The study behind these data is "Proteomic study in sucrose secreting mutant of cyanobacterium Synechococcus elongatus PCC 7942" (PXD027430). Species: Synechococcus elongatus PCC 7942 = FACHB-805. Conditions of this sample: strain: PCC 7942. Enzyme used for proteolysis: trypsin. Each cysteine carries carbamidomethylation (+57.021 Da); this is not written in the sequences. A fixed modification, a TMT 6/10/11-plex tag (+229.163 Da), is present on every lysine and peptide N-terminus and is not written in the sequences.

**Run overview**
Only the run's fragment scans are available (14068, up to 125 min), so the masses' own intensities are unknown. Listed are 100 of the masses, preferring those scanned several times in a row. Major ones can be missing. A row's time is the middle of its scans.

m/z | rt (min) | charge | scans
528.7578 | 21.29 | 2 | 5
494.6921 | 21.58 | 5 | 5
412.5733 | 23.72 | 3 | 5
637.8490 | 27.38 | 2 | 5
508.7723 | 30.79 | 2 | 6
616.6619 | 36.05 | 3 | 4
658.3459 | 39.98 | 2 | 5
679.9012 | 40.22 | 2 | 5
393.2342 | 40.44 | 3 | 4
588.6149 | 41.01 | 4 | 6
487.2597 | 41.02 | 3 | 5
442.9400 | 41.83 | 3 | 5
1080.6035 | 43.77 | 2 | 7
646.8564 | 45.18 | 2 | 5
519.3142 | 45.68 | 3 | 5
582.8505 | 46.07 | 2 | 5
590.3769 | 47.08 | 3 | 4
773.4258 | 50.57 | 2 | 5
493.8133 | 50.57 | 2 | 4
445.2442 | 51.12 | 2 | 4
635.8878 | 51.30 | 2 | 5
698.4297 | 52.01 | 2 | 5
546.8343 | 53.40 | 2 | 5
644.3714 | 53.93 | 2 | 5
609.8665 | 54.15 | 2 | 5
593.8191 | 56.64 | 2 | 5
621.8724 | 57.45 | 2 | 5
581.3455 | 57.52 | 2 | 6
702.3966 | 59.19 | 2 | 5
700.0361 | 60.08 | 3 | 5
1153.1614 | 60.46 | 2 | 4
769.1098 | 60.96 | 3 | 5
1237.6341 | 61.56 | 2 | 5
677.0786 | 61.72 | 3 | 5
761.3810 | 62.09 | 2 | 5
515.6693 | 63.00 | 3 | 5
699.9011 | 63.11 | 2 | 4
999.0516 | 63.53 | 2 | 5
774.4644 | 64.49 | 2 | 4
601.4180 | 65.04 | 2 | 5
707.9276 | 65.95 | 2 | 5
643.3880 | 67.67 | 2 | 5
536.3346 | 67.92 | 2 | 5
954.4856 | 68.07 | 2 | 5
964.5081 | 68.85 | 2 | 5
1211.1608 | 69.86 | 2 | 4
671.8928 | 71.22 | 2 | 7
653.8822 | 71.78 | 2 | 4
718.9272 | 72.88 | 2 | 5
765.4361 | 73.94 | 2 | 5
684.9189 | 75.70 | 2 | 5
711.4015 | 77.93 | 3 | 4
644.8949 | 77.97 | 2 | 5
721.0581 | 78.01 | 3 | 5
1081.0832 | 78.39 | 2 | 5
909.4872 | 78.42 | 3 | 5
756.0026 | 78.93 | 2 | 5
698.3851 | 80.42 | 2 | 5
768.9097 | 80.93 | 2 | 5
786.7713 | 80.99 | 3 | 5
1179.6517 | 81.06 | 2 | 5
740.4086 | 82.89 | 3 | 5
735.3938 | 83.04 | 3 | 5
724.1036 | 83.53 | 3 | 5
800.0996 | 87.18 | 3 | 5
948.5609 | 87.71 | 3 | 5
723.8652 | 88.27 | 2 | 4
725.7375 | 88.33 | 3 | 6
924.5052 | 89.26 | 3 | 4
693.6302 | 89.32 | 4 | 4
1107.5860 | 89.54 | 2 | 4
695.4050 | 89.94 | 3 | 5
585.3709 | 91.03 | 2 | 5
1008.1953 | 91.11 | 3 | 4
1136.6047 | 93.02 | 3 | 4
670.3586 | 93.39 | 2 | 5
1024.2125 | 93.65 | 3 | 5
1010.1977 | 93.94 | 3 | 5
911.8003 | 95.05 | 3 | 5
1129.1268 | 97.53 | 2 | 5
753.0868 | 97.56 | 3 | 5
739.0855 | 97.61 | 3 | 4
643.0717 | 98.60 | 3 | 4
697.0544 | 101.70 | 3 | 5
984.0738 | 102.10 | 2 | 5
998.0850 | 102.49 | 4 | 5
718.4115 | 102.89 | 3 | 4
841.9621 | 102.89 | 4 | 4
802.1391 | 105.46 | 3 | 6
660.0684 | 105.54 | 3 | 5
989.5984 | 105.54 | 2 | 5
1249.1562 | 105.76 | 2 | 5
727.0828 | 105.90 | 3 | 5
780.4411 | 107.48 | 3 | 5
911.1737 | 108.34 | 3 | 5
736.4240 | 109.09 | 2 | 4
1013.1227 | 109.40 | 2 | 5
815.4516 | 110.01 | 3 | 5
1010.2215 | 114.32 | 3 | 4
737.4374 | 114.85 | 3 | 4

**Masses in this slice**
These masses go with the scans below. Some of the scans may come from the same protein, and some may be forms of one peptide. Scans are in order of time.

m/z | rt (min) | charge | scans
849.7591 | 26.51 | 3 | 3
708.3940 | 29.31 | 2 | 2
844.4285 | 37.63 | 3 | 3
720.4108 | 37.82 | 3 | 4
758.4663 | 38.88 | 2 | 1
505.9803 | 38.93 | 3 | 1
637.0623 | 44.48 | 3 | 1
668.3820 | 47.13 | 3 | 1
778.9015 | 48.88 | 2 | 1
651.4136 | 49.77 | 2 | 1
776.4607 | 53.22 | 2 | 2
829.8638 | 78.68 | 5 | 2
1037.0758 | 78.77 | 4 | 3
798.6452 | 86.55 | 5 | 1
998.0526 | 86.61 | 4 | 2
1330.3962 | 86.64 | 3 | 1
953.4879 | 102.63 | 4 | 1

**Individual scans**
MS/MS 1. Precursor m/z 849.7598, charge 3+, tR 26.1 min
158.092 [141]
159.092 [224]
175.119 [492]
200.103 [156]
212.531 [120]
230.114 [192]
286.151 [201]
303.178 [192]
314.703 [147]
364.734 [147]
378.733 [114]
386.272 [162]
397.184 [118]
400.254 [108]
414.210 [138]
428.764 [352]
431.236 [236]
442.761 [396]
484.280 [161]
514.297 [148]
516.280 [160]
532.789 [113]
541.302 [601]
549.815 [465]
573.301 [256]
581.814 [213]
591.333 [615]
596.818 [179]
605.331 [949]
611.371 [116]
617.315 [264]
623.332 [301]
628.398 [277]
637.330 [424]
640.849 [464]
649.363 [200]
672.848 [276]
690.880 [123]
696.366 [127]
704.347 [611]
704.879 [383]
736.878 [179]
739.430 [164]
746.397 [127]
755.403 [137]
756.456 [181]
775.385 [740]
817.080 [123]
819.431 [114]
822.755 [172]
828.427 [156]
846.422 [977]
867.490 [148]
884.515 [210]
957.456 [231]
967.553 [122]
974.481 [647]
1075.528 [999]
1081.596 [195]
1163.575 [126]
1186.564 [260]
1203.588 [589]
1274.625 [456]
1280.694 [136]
Fragment matches:
  1075.528 y9
  846.422 y7
  775.385 y6
  974.481 y8
  704.347 y5
  1203.588 y10
  175.119 y1
  1274.625 y11
  637.330 b8(2+)
  442.761 b5(2+)
  628.398 b3
  672.848 b9(2+)
  617.315 y4
  1186.564 y10-NH3
  573.301 b7(2+)
  431.236 y3
  957.456 y8-NH3
  159.092 Imm-W
  884.515 b5
  286.151 y2-NH3
  1081.596 b7-CH4SO
  230.114 internal-QT
  303.178 y2
  756.456 b4
  736.878 b10(2+)
  739.430 b4-NH3
  386.272 b1
  516.280 b6(2+)
  828.427 precursor-CH4SO(3+)
  200.103 internal-QA
  867.490 b5-NH3
  314.703 b3(2+)
  158.092 y1-NH3
  414.210 y3-NH3
  1280.694 b9-CH4SO
  967.553 b6-CH4SO
  611.371 b3-NH3
  378.733 b4(2+)
Putative peptide: RIEQQM(+15.99)NQAQTQAASWQQR (99%)
Protein: Membrane-associated 30 kD protein-like (Synpcc7942_0794, Q31Q43)

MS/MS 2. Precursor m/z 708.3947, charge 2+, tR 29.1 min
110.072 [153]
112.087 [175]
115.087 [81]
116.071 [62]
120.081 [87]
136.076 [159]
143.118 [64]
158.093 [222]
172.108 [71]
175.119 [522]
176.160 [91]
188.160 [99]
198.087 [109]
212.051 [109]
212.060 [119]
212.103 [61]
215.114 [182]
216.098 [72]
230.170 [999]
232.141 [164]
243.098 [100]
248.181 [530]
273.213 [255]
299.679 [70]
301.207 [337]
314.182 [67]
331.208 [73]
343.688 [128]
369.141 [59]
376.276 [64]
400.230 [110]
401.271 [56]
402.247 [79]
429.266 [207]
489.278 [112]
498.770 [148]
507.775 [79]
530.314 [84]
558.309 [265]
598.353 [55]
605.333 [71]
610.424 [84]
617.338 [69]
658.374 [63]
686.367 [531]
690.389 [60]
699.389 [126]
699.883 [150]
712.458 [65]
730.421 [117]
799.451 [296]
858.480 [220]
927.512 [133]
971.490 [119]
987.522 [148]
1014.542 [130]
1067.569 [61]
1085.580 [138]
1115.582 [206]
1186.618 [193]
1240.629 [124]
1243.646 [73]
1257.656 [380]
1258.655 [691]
Fragment matches:
  230.170 tag ion
  686.367 b4
  175.119 y1
  301.207 b1
  799.451 b5
  558.309 b3
  273.213 a1
  158.093 y1-NH3
  858.480 y8
  429.266 b2
  1115.582 y10
  215.114 y2-NH3
  112.087 Imm-R-NH3
  232.141 y2
  699.883 precursor-NH3(2+)
  987.522 y9
  1085.580 b8
  927.512 b6
  1014.542 b7
  699.389 precursor-H2O(2+)
  730.421 y7
  489.278 y5
  198.087 internal-QS-H2O
  530.314 a3
  402.247 y4
  331.208 y3
  216.098 internal-QS
  617.338 y6
  314.182 y3-NH3
  658.374 a4
  1067.569 b8-H2O
  401.271 a2
Putative peptide: AQEQLQSAVGR (99%)
Protein: Membrane-associated 30 kD protein-like (Synpcc7942_0794, Q31Q43)

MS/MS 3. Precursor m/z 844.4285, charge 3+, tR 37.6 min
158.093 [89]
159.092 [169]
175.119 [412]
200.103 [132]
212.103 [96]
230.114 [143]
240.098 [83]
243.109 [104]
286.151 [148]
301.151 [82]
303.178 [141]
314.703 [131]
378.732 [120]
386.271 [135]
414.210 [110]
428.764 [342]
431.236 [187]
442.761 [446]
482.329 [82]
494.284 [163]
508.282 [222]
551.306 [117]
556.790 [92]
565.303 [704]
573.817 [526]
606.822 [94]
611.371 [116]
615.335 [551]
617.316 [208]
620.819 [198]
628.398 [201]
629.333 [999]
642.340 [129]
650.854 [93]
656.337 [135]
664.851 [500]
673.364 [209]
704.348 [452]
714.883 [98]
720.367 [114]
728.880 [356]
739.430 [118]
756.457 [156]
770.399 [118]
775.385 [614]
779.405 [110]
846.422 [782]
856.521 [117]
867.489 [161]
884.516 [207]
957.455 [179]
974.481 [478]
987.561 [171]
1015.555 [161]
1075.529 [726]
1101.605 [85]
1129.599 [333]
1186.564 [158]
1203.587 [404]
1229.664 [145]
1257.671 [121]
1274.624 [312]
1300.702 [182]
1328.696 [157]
Against scan 1, the neutral mass is about 15.99 Da lighter. Shared peaks include scan 1's y4, y5, y6, y7, y8, y9, y10 and y11. Shifted by that mass, divided by the ion's charge: that scan's b6(2+) to 508.282, b7(2+) to 565.303, b8(2+) to 629.333, b9(2+) to 664.851, b10(2+) to 728.880.
Fragment matches:
  629.333 b8(2+)
  846.422 y7
  1075.529 y9
  565.303 b7(2+)
  775.385 y6
  664.851 b9(2+)
  974.481 y8
  704.348 y5
  442.761 b5(2+)
  175.119 y1
  1203.587 y10
  728.880 b10(2+)
  1129.599 b7
  1274.624 y11
  508.282 b6(2+)
  617.316 y4
  884.516 b5
  628.398 b3
  620.819 b8-NH3(2+)
  431.236 y3
  1300.702 a9
  957.455 y8-NH3
  987.561 a6
  159.092 Imm-W
  867.489 b5-NH3
  1015.555 b6
  1186.564 y10-NH3
  1328.696 b9
  756.457 b4
  286.151 y2-NH3
  230.114 internal-QT
  303.178 y2
  386.271 b1
  656.337 b9-NH3(2+)
  200.103 internal-QA
  314.703 b3(2+)
  378.732 b4(2+)
  739.430 b4-NH3
  770.399 b11-H2O(2+)
  856.521 a5
  611.371 b3-NH3
  720.367 b10-NH3(2+)
  414.210 y3-NH3
  779.405 b11(2+)
  243.109 internal-NQ
  212.103 internal-QT-H2O
  556.790 b7-NH3(2+)
  158.093 y1-NH3
  1101.605 a7
  301.151 internal-AQT
  482.329 b2-NH3
Putative peptide: RIEQQMNQAQTQAASWQQR (99%)
Protein: Membrane-associated 30 kD protein-like (Synpcc7942_0794, Q31Q43)

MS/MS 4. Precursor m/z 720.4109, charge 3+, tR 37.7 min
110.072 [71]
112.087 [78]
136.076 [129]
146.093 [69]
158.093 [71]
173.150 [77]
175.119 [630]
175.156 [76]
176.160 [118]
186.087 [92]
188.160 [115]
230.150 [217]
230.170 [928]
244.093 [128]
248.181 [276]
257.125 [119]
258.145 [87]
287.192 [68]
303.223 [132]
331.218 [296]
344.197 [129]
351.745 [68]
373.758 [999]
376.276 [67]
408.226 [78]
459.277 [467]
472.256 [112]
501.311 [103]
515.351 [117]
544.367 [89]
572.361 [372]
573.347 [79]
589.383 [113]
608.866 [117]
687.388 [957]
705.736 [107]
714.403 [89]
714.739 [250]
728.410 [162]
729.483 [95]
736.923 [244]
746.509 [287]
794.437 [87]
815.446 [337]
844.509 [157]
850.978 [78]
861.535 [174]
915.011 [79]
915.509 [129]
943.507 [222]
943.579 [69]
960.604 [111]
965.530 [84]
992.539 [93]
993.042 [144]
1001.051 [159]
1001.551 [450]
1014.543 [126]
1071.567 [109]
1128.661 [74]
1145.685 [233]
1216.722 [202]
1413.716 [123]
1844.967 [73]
Fragment matches:
  373.758 y4(2+)
  687.388 b4
  230.170 tag ion
  175.119 y1
  459.277 b2
  572.361 b3
  815.446 b5
  331.218 b1
  746.509 y4
  714.739 precursor-NH3(3+)
  736.923 y11(2+)
  1145.685 y8
  943.507 b6
  1216.722 y9
  861.535 y5
  728.410 y11-NH3(2+)
  844.509 y5-NH3
  303.223 a1
  915.509 a6
  244.093 internal-DQ
  1014.543 b7
  1413.716 b11
  257.125 internal-QQ
  608.866 y9(2+)
  515.351 y2-NH3
  960.604 y6
  1071.567 b8
  729.483 y4-NH3
  186.087 internal-GQ
  544.367 a3
  714.403 precursor-H2O(3+)
  794.437 y12(2+)
  915.011 y14(2+)
  573.347 y8(2+)
  112.087 Imm-R-NH3
  850.978 y13(2+)
  1128.661 y8-NH3
  158.093 y1-NH3
  943.579 y6-NH3
Putative peptide: TQLDQQAGQVDTLKR (99%)
Protein: Membrane-associated 30 kD protein-like (Synpcc7942_0794, Q31Q43)

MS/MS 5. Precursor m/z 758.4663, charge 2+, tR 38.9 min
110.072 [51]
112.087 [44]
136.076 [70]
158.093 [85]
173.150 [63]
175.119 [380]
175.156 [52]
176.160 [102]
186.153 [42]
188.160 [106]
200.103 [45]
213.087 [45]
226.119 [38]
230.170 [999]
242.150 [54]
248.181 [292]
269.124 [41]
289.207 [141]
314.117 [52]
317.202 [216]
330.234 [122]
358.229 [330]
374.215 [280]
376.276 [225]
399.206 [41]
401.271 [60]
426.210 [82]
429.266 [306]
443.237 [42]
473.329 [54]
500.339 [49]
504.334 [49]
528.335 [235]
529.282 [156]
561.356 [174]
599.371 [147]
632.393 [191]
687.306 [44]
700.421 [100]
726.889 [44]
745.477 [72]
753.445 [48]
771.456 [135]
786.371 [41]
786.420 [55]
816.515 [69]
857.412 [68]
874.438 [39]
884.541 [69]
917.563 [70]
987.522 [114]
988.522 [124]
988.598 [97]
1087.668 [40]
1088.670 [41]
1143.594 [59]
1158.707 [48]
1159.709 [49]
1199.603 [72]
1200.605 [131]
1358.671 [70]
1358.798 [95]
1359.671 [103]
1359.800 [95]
Fragment matches:
  230.170 tag ion
  358.229 b1
  429.266 b2
  528.335 b3
  376.276 y1
  632.393 y4
  561.356 y3
  599.371 b4
  771.456 b6
  330.234 a1
  700.421 b5
  988.598 y8
  745.477 y5
  917.563 y7
  884.541 b7
  816.515 y6
  401.271 a2
  242.150 internal-AVA
  1159.709 y10+i
  500.339 a3
  504.334 y2
  1158.707 y10
  753.445 b6-H2O
  1088.670 y9+i
  1087.668 y9
Putative peptide: QAVATAIAGQK (99%)
Protein: Membrane-associated 30 kD protein-like (Synpcc7942_0794, Q31Q43)
Likely also present: SPDLGSIQDAQR, charge 2, m/z 758.40; its peaks: y1 175.119, y3 374.215, b3 529.282, b6 786.420, y8 874.438, y9 987.522, y11 1199.603

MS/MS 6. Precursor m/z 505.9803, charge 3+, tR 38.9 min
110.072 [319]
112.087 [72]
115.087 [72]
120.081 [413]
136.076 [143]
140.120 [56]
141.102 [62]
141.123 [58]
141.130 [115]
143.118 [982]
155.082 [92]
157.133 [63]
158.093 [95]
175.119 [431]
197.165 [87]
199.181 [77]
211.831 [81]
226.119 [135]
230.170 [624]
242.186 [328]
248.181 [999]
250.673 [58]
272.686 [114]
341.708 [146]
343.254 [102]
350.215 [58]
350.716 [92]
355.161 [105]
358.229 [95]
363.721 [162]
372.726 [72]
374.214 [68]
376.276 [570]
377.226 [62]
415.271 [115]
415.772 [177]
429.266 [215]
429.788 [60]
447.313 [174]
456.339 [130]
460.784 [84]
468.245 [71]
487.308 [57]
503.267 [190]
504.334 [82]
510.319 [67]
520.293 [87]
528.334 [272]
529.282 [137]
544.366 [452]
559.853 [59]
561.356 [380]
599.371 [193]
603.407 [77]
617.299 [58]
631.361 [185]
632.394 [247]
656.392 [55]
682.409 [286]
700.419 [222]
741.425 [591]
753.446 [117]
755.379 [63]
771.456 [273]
The same neutral mass as scan 5, at another charge and at about the same time. Shared peaks include scan 5's b3, b4, b5, b6, y1, y2, y3 and y4.
Fragment matches:
  230.170 tag ion
  376.276 y1
  561.356 y3
  682.409 b5-H2O
  771.456 b6
  528.334 b3
  632.394 y4
  700.419 b5
  429.266 b2
  599.371 b4
  753.446 b6-H2O
  358.229 b1
  504.334 y2
  510.319 b3-H2O
  487.308 y2-NH3
Putative peptide: QAVATAIAGQK (99%)
Protein: Membrane-associated 30 kD protein-like (Synpcc7942_0794, Q31Q43)

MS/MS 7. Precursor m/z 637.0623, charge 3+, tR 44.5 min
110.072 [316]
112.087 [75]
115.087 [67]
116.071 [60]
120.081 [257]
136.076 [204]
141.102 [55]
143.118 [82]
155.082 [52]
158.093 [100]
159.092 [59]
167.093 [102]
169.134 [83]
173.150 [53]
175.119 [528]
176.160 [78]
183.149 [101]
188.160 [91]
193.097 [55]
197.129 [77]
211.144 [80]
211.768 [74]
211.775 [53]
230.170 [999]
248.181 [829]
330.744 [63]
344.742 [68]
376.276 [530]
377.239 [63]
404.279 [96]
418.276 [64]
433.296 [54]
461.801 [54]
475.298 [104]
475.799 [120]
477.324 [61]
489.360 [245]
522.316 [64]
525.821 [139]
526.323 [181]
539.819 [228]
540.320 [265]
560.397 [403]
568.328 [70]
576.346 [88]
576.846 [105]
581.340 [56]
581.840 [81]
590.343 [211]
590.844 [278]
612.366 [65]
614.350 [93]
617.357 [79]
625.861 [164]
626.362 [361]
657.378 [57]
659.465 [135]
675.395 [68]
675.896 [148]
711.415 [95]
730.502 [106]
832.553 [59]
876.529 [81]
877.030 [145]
Fragment matches:
  230.170 tag ion
  376.276 y1
  560.397 y3
  590.844 b6(2+)+i
  540.320 b5(2+)+i
  120.081 Imm-F
  489.360 y2
  539.819 b5(2+)
  590.343 b6(2+)
  625.861 b7(2+)
  659.465 y4
  475.799 b4(2+)+i
  730.502 y5
  475.298 b4(2+)
  581.840 b6-H2O(2+)+i
  344.742 b2(2+)
  675.395 b8(2+)
  418.276 b3(2+)
  581.340 b6-H2O(2+)
Putative peptide: KTFNETAVALK (99%)
Protein: Membrane-associated 30 kD protein-like (Synpcc7942_0794, Q31Q43)

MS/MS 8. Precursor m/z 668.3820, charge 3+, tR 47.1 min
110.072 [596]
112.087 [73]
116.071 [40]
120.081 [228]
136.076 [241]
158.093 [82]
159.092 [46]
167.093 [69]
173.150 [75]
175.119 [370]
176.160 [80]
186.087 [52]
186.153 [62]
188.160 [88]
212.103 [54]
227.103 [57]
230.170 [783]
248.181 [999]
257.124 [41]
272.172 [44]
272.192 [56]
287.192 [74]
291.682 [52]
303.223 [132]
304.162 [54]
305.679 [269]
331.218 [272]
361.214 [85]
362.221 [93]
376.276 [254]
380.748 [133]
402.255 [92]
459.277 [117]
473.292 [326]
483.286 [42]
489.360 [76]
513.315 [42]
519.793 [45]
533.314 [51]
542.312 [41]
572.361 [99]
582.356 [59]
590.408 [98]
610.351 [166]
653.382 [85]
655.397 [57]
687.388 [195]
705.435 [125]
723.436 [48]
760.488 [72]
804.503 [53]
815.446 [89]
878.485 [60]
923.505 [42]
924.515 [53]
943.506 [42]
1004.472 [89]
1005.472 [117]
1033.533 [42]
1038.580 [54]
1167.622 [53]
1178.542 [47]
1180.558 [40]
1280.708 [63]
Against scan 4, this peptide measures about 156.09 Da lighter. The peaks in common include that scan's b1, b2, b3, b4, b5 and b6. Moved by the same mass: that scan's y4 to 590.408 (y3 here), y5 to 705.435 (y4 here), y6 to 804.503 (y5 here).
Fragment matches:
  230.170 tag ion
  331.218 b1
  376.276 y1
  687.388 b4
  303.223 a1
  705.435 y4
  459.277 b2
  572.361 b3
  590.408 y3
  815.446 b5
  489.360 y2
  287.192 y3-NH3(2+)
  804.503 y5
  943.506 b6
Putative peptide: TQLDQQAGQVDTLK (90%)
Protein: Membrane-associated 30 kD protein-like (Synpcc7942_0794, Q31Q43)

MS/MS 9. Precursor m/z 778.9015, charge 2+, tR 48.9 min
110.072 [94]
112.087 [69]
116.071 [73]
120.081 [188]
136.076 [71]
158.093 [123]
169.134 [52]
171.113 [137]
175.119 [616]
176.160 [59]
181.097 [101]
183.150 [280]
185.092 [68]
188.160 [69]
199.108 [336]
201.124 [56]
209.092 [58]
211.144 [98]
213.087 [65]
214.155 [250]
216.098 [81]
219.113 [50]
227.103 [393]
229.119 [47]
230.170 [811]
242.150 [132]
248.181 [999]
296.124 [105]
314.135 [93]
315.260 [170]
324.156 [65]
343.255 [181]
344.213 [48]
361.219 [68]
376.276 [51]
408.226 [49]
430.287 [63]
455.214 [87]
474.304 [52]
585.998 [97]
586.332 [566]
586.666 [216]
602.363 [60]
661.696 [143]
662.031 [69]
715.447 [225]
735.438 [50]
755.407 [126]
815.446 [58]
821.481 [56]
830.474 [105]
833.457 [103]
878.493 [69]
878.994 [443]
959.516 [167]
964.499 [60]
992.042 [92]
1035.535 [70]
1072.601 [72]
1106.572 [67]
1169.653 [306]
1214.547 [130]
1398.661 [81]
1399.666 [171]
Fragment matches:
  230.170 tag ion
  175.119 y1
  120.081 Imm-F
  343.255 b1
  315.260 a1
  1214.547 y11
  158.093 y1-NH3
  833.457 b6
  1035.535 b8
  112.087 Imm-R-NH3
  1106.572 b9
  430.287 b2
  964.499 b7
  815.446 b6-H2O
Putative peptide: LSTNTSMAAFER (99%)
Protein: Membrane-associated 30 kD protein-like (Synpcc7942_0794, Q31Q43)

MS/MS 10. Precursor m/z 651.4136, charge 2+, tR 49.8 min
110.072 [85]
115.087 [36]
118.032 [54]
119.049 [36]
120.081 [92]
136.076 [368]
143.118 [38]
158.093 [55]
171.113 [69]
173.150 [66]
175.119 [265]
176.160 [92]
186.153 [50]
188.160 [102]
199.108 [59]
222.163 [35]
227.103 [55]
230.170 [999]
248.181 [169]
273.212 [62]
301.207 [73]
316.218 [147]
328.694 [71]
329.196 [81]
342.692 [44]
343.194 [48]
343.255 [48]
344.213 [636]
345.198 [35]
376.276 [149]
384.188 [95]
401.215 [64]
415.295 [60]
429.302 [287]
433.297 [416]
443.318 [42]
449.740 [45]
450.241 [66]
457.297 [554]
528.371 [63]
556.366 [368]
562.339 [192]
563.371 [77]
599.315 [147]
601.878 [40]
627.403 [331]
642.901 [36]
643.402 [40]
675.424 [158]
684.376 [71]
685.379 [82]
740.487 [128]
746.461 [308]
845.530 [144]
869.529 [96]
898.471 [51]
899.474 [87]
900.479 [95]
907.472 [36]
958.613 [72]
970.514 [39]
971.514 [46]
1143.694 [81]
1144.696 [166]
Fragment matches:
  230.170 tag ion
  344.213 b1
  457.297 b2
  433.297 y2
  556.366 b3
  627.403 b4
  746.461 y5
  429.302 a2
  562.339 y3
  675.424 y4
  376.276 y1
  316.218 a1
  845.530 y6
  740.487 b5
  869.529 b6
  958.613 y7
  171.113 internal-VA
  528.371 a3
  643.402 precursor-NH3(2+)+i
  143.118 internal-VA-CO
  642.901 precursor-NH3(2+)
Putative peptide: NLVALEGK (99%)
Protein: Membrane-associated 30 kD protein-like (Synpcc7942_0794, Q31Q43)

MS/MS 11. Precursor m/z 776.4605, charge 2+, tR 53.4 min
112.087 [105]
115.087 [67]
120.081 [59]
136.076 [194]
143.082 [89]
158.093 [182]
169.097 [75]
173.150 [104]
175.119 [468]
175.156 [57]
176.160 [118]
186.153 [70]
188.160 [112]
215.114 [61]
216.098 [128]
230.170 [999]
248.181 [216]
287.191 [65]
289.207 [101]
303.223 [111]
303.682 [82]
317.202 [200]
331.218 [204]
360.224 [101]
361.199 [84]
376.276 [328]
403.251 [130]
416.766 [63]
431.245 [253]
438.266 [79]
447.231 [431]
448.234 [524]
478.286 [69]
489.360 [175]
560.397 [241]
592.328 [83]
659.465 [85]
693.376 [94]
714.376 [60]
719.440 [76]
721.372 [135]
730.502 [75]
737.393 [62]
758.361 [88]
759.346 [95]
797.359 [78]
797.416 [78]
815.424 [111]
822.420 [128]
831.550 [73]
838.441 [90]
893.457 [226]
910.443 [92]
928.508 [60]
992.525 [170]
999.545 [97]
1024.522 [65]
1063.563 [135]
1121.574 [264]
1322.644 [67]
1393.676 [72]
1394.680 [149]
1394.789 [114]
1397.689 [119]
Against scan 7, this peptide measures about 357.26 Da lighter. Recurring here: scan 7's y1, y2, y3, y4 and y5.
Fragment matches:
  230.170 tag ion
  376.276 y1
  560.397 y3
  893.457 b6
  331.218 b1
  489.360 y2
  992.525 b7
  1063.563 b8
  721.372 b4
  822.420 b5
  303.223 a1
  693.376 a4
  659.465 y4
  592.328 b3
  730.502 y5
  831.550 y6
  478.286 b2
  120.081 Imm-F
Putative peptide: TFNETAVALK (99%)
Protein: Membrane-associated 30 kD protein-like (Synpcc7942_0794, Q31Q43)
Likely also present: SNPWTLAYQSR, charge 2, m/z 776.41; its peaks: y1 175.119, b2 431.245, b4 714.376, y6 737.393, b5 815.424, y7 838.441, b6 928.508, b7 999.545, y8 1024.522, y9 1121.574

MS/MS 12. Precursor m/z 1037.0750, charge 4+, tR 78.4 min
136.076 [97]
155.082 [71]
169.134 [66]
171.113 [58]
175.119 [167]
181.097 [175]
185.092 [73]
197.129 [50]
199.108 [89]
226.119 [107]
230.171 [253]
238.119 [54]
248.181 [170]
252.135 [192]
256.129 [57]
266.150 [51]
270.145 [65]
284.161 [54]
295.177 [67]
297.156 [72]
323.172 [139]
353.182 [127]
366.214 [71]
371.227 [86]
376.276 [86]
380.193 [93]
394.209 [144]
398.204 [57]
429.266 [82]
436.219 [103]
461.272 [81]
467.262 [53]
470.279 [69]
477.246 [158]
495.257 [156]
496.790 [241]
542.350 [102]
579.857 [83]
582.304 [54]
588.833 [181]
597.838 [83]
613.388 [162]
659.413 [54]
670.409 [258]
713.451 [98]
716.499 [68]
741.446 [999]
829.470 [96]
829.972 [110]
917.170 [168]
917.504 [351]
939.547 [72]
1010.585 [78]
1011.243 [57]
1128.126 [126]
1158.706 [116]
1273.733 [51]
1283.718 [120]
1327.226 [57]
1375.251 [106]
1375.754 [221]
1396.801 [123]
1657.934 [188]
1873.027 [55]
Fragment matches:
  741.446 b6
  917.504 y25(3+)+i
  670.409 b5
  230.171 tag ion
  1375.754 y25(2+)+i
  252.135 internal-PPG
  1657.934 y13
  181.097 internal-PT-H2O
  917.170 y25(3+)
  175.119 y1
  613.388 b4
  495.257 internal-PPGAAT
  394.209 internal-PPGAA
  323.172 internal-PPGA
  1128.126 y19(2+)
  1396.801 b13
  1283.718 b12
  1158.706 y8
  829.972 y13(2+)+i
  226.119 internal-QP
  1375.251 y25(2+)
  542.350 b3
  713.451 a6
  829.470 y13(2+)
  199.108 internal-PT
  579.857 y8(2+)
  429.266 b2
  1010.585 b9
  185.092 internal-PS
  297.156 internal-AGAP
  939.547 b8
  155.082 internal-PG
  716.499 y4
  169.134 internal-PV-CO
  270.145 internal-APT
  171.113 internal-PT-CO
  398.204 internal-PGAAT
  1873.027 y15
  284.161 internal-PVS
  1273.733 y9
  266.150 internal-PVS-H2O
  197.129 internal-PV
Putative peptide: AQLAGAPTATTALPPGAATPVSVSQPSTVDAELEALKR (90%)
Protein: Membrane-associated 30 kD protein-like (Synpcc7942_0794, Q31Q43)

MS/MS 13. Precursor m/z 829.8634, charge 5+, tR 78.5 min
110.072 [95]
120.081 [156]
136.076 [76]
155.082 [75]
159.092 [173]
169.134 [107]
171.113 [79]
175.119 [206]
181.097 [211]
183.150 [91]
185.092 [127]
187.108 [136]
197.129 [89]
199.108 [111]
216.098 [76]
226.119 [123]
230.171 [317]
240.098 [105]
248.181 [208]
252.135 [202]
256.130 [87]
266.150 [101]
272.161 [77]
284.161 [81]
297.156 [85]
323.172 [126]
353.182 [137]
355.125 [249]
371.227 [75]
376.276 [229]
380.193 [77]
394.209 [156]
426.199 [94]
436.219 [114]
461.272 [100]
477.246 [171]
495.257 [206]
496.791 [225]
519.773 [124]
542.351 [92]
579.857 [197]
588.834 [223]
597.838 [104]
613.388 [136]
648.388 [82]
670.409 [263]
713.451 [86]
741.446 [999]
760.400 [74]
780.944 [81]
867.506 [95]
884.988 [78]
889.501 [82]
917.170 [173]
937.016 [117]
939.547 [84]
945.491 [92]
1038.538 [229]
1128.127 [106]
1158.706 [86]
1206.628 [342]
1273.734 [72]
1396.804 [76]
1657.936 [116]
The same neutral mass as scan 12, at another charge and at about the same time. Recurring here: scan 12's b13, y1, y8, y8(2+), y9, y13, y19(2+) and y25(3+).
Fragment matches:
  741.446 b6
  230.171 tag ion
  670.409 b5
  175.119 y1
  495.257 internal-PPGAAT
  252.135 internal-PPG
  579.857 y8(2+)
  917.170 y25(3+)
  394.209 internal-PPGAA
  613.388 b4
  323.172 internal-PPGA
  226.119 internal-GAP
  937.016 y15(2+)
  1657.936 y13
  1128.127 y19(2+)
  266.150 internal-PVS-H2O
  542.351 b3
  713.451 a6
  1158.706 y8
  297.156 internal-AGAP
  939.547 b8
  284.161 internal-PVS
  780.944 y12(2+)
  884.988 y14-NH3(2+)
  1396.804 b13
  1273.734 y9
Putative peptide: AQLAGAPTATTALPPGAATPVSVSQPSTVDAELEALKR (90%)
Protein: Membrane-associated 30 kD protein-like (Synpcc7942_0794, Q31Q43)

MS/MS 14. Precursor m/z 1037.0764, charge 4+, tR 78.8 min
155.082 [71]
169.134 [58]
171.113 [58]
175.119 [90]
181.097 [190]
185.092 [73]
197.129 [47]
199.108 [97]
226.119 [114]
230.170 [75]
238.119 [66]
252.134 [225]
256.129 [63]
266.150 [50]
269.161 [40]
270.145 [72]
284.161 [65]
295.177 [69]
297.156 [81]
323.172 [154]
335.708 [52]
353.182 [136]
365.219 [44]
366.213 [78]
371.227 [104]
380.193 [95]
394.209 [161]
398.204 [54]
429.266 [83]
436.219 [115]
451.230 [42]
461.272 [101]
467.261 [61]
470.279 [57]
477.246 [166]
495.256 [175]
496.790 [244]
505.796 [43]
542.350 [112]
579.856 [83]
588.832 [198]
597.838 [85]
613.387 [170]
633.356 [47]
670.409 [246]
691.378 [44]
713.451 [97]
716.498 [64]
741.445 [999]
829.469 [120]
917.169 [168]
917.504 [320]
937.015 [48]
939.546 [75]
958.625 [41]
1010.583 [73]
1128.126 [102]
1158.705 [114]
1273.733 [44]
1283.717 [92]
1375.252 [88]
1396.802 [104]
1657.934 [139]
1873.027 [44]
Same neutral mass as scan 13, at another charge and at about the same time. Shared peaks include scan 13's y1, y8, y8(2+), y9, y13, y15(2+), y19(2+) and y25(3+).
Fragment matches:
  741.445 b6
  917.504 y25(3+)+i
  670.409 b5
  252.134 internal-PPG
  181.097 internal-PT-H2O
  495.256 internal-PPGAAT
  613.387 b4
  917.169 y25(3+)
  394.209 internal-PPGAA
  323.172 internal-PPGA
  1657.934 y13
  829.469 y13(2+)
  226.119 internal-QP
  1158.705 y8
  542.350 b3
  1396.802 b13
  1128.126 y19(2+)
  199.108 internal-PT
  713.451 a6
  1283.717 b12
  175.119 y1
  1375.252 y25(2+)
  429.266 b2
  579.856 y8(2+)
  297.156 internal-AGAP
  939.546 b8
  230.170 tag ion
  1010.583 b9
  185.092 internal-PS
  270.145 internal-APT
  155.082 internal-PG
  284.161 internal-PVS
  716.498 y4
  169.134 internal-PV-CO
  171.113 internal-PT-CO
  398.204 internal-PGAAT
  266.150 internal-PVS-H2O
  937.015 y15(2+)
  197.129 internal-PV
  1873.027 y15
  1273.733 y9
  365.219 internal-LPPG
  958.625 y6
Putative peptide: AQLAGAPTATTALPPGAATPVSVSQPSTVDAELEALKR (90%)
Protein: Membrane-associated 30 kD protein-like (Synpcc7942_0794, Q31Q43)

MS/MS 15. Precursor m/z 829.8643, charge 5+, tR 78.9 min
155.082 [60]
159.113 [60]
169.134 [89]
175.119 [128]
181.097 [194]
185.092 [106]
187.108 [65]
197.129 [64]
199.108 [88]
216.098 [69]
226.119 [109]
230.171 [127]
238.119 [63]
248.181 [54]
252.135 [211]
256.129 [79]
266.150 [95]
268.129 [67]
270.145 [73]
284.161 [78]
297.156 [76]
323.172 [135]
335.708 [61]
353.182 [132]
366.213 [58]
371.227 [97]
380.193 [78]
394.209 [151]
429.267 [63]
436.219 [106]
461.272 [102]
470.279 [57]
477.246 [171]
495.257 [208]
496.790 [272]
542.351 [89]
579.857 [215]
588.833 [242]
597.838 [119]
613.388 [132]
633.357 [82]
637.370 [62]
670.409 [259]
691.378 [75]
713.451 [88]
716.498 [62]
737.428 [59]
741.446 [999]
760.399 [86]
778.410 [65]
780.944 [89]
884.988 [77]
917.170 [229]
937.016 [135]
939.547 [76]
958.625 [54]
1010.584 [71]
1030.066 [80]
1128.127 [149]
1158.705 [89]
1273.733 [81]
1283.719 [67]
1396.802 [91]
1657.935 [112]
The same precursor as scan 13 and at about the same time. Shared peaks include scan 13's y8, y8(2+), y9, y12(2+), y13, y15(2+), y19(2+) and y25(3+).
Fragment matches:
  741.446 b6
  670.409 b5
  917.170 y25(3+)
  579.857 y8(2+)
  252.135 internal-PPG
  495.257 internal-PPGAAT
  181.097 internal-PT-H2O
  394.209 internal-PPGAA
  1128.127 y19(2+)
  323.172 internal-PPGA
  937.016 y15(2+)
  613.388 b4
  175.119 y1
  230.171 tag ion
  1657.935 y13
  226.119 internal-QP
  185.092 internal-PS
  266.150 internal-PVS-H2O
  1396.802 b13
  780.944 y12(2+)
  169.134 internal-PV-CO
  1158.705 y8
  542.351 b3
  199.108 internal-PT
  713.451 a6
  1273.733 y9
  1030.066 y17(2+)
  284.161 internal-PVS
  884.988 y14-NH3(2+)
  939.547 b8
  297.156 internal-AGAP
  270.145 internal-APT
  1010.584 b9
  216.098 internal-SQ
  1283.719 b12
  187.108 internal-VS
  197.129 internal-PV
  429.267 b2
  637.370 y9(2+)
  716.498 y4
  159.113 internal-VS-CO
  155.082 internal-PG
  737.428 y11(2+)
  958.625 y6
Putative peptide: AQLAGAPTATTALPPGAATPVSVSQPSTVDAELEALKR (99%)
Protein: Membrane-associated 30 kD protein-like (Synpcc7942_0794, Q31Q43)

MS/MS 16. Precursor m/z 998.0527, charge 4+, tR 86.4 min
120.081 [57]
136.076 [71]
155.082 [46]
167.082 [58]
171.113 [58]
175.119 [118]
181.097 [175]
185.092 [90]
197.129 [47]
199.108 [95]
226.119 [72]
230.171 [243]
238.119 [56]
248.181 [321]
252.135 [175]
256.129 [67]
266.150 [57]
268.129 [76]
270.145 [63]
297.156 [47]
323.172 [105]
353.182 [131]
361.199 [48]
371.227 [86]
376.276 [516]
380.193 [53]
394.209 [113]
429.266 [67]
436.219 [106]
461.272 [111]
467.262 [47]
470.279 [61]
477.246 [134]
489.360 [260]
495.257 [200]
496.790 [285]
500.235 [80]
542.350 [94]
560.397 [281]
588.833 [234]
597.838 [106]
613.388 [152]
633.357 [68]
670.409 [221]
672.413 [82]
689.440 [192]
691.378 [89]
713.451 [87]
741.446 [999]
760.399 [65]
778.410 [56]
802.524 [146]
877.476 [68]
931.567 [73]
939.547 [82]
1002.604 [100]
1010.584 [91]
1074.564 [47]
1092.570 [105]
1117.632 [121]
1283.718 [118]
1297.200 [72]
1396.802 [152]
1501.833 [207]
Relative to scan 12, the neutral mass is about 156.09 Da lighter. The peaks in common include that scan's b3, b4, b5, b6, b8, b9, b12 and b13. Moved by the same mass, divided by the ion's charge: that scan's y4 to 560.397 (y3 here), y8 to 1002.604 (y7 here), y9 to 1117.632 (y8 here), y13 to 1501.833 (y12 here), y25(2+) to 1297.200 (y24(2+) here).
Fragment matches:
  741.446 b6
  376.276 y1
  560.397 y3
  489.360 y2
  230.171 tag ion
  670.409 b5
  1501.833 y12
  495.257 internal-PPGAAT
  689.440 y4
  252.135 internal-PPG
  181.097 internal-PT-H2O
  613.388 b4
  1396.802 b13
  802.524 y5
  1117.632 y8
  1283.718 b12
  394.209 internal-PPGAA
  323.172 internal-PPGA
  1002.604 y7
  199.108 internal-PT
  542.350 b3
  1010.584 b9
  185.092 internal-PS
  713.451 a6
  939.547 b8
  672.413 y4-NH3
  500.235 internal-PSTVD
  931.567 y6
  1297.200 y24(2+)
  226.119 internal-QP
  429.266 b2
  270.145 internal-APT
  171.113 internal-PT-CO
  167.082 internal-PS-H2O
  197.129 internal-PV
  297.156 internal-AGAP
  155.082 internal-PG
Putative peptide: AQLAGAPTATTALPPGAATPVSVSQPSTVDAELEALK (99%)
Protein: Membrane-associated 30 kD protein-like (Synpcc7942_0794, Q31Q43)

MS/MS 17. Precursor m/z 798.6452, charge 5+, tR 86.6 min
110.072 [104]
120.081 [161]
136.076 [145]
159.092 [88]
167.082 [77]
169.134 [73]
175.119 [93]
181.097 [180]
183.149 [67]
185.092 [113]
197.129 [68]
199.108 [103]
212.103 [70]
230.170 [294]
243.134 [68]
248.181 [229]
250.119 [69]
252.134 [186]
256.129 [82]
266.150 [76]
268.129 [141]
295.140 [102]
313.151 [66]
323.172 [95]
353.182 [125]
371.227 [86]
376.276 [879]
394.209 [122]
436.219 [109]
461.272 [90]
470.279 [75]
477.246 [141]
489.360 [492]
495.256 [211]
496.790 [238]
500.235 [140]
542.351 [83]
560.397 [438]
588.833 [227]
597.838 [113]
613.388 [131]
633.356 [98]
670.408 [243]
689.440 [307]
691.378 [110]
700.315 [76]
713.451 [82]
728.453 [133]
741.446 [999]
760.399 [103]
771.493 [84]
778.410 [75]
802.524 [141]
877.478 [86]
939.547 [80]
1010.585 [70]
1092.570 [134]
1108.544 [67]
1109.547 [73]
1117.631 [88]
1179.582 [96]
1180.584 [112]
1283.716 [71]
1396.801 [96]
Same neutral mass as scan 16, at another charge and at about the same time. Shared peaks include that scan's b12, b13, y1, y2, y3, y4, y5 and y8.
Fragment matches:
  741.446 b6
  376.276 y1
  489.360 y2
  560.397 y3
  689.440 y4
  230.170 tag ion
  670.408 b5
  495.256 internal-PPGAAT
  252.134 internal-PPG
  181.097 internal-PT-H2O
  802.524 y5
  500.235 internal-PSTVD
  613.388 b4
  394.209 internal-PPGAA
  185.092 internal-PS
  199.108 internal-PT
  295.140 internal-SQP-H2O
  1396.801 b13
  323.172 internal-PPGA
  1117.631 y8
  542.351 b3
  713.451 a6
  939.547 b8
  167.082 internal-PS-H2O
  169.134 internal-PV-CO
  1283.716 b12
  1010.585 b9
  243.134 internal-EL
  197.129 internal-PV
  313.151 internal-SQP
Putative peptide: AQLAGAPTATTALPPGAATPVSVSQPSTVDAELEALK (90%)
Protein: Membrane-associated 30 kD protein-like (Synpcc7942_0794, Q31Q43)

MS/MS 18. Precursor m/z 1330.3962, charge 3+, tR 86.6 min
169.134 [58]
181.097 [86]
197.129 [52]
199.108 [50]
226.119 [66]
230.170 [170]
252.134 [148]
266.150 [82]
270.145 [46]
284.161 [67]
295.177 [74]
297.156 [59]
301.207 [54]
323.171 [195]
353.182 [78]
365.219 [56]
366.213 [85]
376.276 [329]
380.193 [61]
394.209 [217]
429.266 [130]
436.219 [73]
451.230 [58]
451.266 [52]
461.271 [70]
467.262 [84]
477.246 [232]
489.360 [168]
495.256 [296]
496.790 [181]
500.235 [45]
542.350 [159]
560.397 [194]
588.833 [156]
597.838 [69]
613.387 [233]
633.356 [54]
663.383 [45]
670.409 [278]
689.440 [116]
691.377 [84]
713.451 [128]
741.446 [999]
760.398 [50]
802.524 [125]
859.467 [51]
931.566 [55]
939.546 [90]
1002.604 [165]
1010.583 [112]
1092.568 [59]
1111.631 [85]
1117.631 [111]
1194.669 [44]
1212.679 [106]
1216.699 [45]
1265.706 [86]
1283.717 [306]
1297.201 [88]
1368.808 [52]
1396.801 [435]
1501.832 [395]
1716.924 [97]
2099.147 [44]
The same neutral mass as scan 16, at another charge and at about the same time. Recurring here: that scan's y3, y4, y5, y6, y7, y8, y12 and y24(2+).
Fragment matches:
  741.446 b6
  1396.801 b13
  1501.832 y12
  376.276 y1
  1283.717 b12
  495.256 internal-PPGAAT
  670.409 b5
  613.387 b4
  394.209 internal-PPGAA
  323.171 internal-PPGA
  560.397 y3
  230.170 tag ion
  489.360 y2
  1002.604 y7
  542.350 b3
  252.134 internal-PPG
  429.266 b2
  713.451 a6
  802.524 y5
  689.440 y4
  1010.583 b9
  1117.631 y8
  1212.679 b11
  1716.924 y14
  939.546 b8
  1297.201 y24(2+)
  1265.706 b12-H2O
  181.097 internal-PT-H2O
  1111.631 b10
  266.150 internal-PVS-H2O
  284.161 internal-PVS
  226.119 internal-QP
  297.156 internal-AGAP
  169.134 internal-PV-CO
  365.219 internal-LPPG
  931.566 y6
  301.207 b1
  1368.808 a13
  197.129 internal-PV
  199.108 internal-PT
  270.145 internal-APT
  1216.699 y9
  500.235 internal-PSTVD
  1194.669 b11-H2O
  2099.147 y18
Putative peptide: AQLAGAPTATTALPPGAATPVSVSQPSTVDAELEALK (99%)
Protein: Membrane-associated 30 kD protein-like (Synpcc7942_0794, Q31Q43)

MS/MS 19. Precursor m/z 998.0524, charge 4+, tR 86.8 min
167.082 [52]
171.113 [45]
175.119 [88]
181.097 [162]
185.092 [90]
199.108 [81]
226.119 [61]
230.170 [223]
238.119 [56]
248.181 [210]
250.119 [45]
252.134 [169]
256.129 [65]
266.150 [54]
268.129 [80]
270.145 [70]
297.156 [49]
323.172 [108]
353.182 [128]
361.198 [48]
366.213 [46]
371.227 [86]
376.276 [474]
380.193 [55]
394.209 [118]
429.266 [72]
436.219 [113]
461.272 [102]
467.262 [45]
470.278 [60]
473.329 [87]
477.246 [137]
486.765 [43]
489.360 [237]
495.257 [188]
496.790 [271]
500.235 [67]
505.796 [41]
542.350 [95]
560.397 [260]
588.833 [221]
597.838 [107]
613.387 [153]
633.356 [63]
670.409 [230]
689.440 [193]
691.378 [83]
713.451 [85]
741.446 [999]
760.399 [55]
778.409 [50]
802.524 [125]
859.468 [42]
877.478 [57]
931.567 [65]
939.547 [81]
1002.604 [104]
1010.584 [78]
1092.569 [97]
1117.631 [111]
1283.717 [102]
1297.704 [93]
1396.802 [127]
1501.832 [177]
Same precursor as scan 16 and at about the same time. The peaks in common include scan 16's y2, y3, y4, y5, y6, y7, y8 and y12.
Fragment matches:
  741.446 b6
  376.276 y1
  560.397 y3
  489.360 y2
  670.409 b5
  230.170 tag ion
  689.440 y4
  495.257 internal-PPGAAT
  1501.832 y12
  252.134 internal-PPG
  181.097 internal-PT-H2O
  613.387 b4
  1396.802 b13
  802.524 y5
  394.209 internal-PPGAA
  1117.631 y8
  323.172 internal-PPGA
  1002.604 y7
  1283.717 b12
  542.350 b3
  185.092 internal-PS
  713.451 a6
  199.108 internal-PT
  939.547 b8
  1010.584 b9
  429.266 b2
  270.145 internal-APT
  500.235 internal-PSTVD
  931.567 y6
  226.119 internal-QP
  167.082 internal-PS-H2O
  297.156 internal-AGAP
  171.113 internal-PT-CO
Putative peptide: AQLAGAPTATTALPPGAATPVSVSQPSTVDAELEALK (99%)
Protein: Membrane-associated 30 kD protein-like (Synpcc7942_0794, Q31Q43)

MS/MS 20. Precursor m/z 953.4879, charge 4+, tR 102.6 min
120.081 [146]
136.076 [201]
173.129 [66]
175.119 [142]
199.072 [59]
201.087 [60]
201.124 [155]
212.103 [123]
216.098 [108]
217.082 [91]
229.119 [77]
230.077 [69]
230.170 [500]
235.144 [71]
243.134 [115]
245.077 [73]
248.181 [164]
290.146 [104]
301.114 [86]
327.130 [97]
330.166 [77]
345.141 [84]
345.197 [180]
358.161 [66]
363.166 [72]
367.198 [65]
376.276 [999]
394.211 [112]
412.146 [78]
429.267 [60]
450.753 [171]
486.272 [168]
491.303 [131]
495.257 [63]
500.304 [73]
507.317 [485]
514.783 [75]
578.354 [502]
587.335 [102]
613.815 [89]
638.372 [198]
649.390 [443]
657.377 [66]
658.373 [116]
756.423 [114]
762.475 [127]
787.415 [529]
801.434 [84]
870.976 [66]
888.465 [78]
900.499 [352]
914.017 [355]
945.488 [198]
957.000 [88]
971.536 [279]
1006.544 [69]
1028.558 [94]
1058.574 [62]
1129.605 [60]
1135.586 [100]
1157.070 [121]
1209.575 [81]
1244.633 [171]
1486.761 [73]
Fragment matches:
  376.276 y1
  787.415 b6
  578.354 y3
  230.170 tag ion
  507.317 y2
  649.390 y4
  900.499 b7
  971.536 b8
  1244.633 b11
  201.124 internal-SL
  120.081 Imm-F
  762.475 y5
  658.373 b5
  243.134 internal-EL
  216.098 internal-SQ
  587.335 b4
  1135.586 y8
  327.130 internal-ESQ-H2O
  1028.558 b9
  217.082 internal-TD
  301.114 internal-AGGD
  345.141 internal-ESQ
  229.119 internal-DL
  330.166 internal-TDL
  500.304 b3
  245.077 internal-ED
  1486.761 b13
  363.166 internal-SQF
  230.077 internal-GGD
  1006.544 y7
  358.161 internal-DLE
  173.129 internal-SL-CO
  1129.605 b10
  429.267 b2
  201.087 internal-AE
  199.072 internal-TD-H2O
Putative peptide: AQASAELAGTDLESQFVSLEAGGDVEDELAAMK (90%)
Protein: Membrane-associated 30 kD protein-like (Synpcc7942_0794, Q31Q43)

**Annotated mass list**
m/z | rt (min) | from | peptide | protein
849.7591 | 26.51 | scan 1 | RIEQQM(+15.99)NQAQTQAASWQQR | Membrane-associated 30 kD protein-like (Q31Q43)
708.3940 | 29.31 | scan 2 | AQEQLQSAVGR | Membrane-associated 30 kD protein-like (Q31Q43)
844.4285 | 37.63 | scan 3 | RIEQQMNQAQTQAASWQQR | Membrane-associated 30 kD protein-like (Q31Q43)
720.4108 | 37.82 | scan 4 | TQLDQQAGQVDTLKR | Membrane-associated 30 kD protein-like (Q31Q43)
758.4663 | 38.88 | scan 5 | QAVATAIAGQK | Membrane-associated 30 kD protein-like (Q31Q43)
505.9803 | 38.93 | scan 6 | QAVATAIAGQK | Membrane-associated 30 kD protein-like (Q31Q43)
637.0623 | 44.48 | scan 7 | KTFNETAVALK | Membrane-associated 30 kD protein-like (Q31Q43)
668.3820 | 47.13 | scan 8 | TQLDQQAGQVDTLK | Membrane-associated 30 kD protein-like (Q31Q43)
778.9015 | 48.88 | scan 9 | LSTNTSMAAFER | Membrane-associated 30 kD protein-like (Q31Q43)
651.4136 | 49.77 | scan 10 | NLVALEGK | Membrane-associated 30 kD protein-like (Q31Q43)
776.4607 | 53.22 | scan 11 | TFNETAVALK | Membrane-associated 30 kD protein-like (Q31Q43)
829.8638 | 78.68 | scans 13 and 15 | AQLAGAPTATTALPPGAATPVSVSQPSTVDAELEALKR | Membrane-associated 30 kD protein-like (Q31Q43)
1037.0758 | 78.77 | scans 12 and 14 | AQLAGAPTATTALPPGAATPVSVSQPSTVDAELEALKR | Membrane-associated 30 kD protein-like (Q31Q43)
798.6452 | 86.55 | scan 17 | AQLAGAPTATTALPPGAATPVSVSQPSTVDAELEALK | Membrane-associated 30 kD protein-like (Q31Q43)
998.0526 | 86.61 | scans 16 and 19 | AQLAGAPTATTALPPGAATPVSVSQPSTVDAELEALK | Membrane-associated 30 kD protein-like (Q31Q43)
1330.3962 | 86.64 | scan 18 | AQLAGAPTATTALPPGAATPVSVSQPSTVDAELEALK | Membrane-associated 30 kD protein-like (Q31Q43)
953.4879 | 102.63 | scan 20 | AQASAELAGTDLESQFVSLEAGGDVEDELAAMK | Membrane-associated 30 kD protein-like (Q31Q43)

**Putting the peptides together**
- Scans 1, 2, 3, 4, 5, 6, 7, 8, 9, 10, 11, 12, 13, 14, 15, 16, 17, 18, 19 and 20: 12 peptides of Membrane-associated 30 kD protein-like (Synpcc7942_0794, Q31Q43). These scans cover residues 45-74, 95-128, 148-170 and 182-252 of its 257 residues.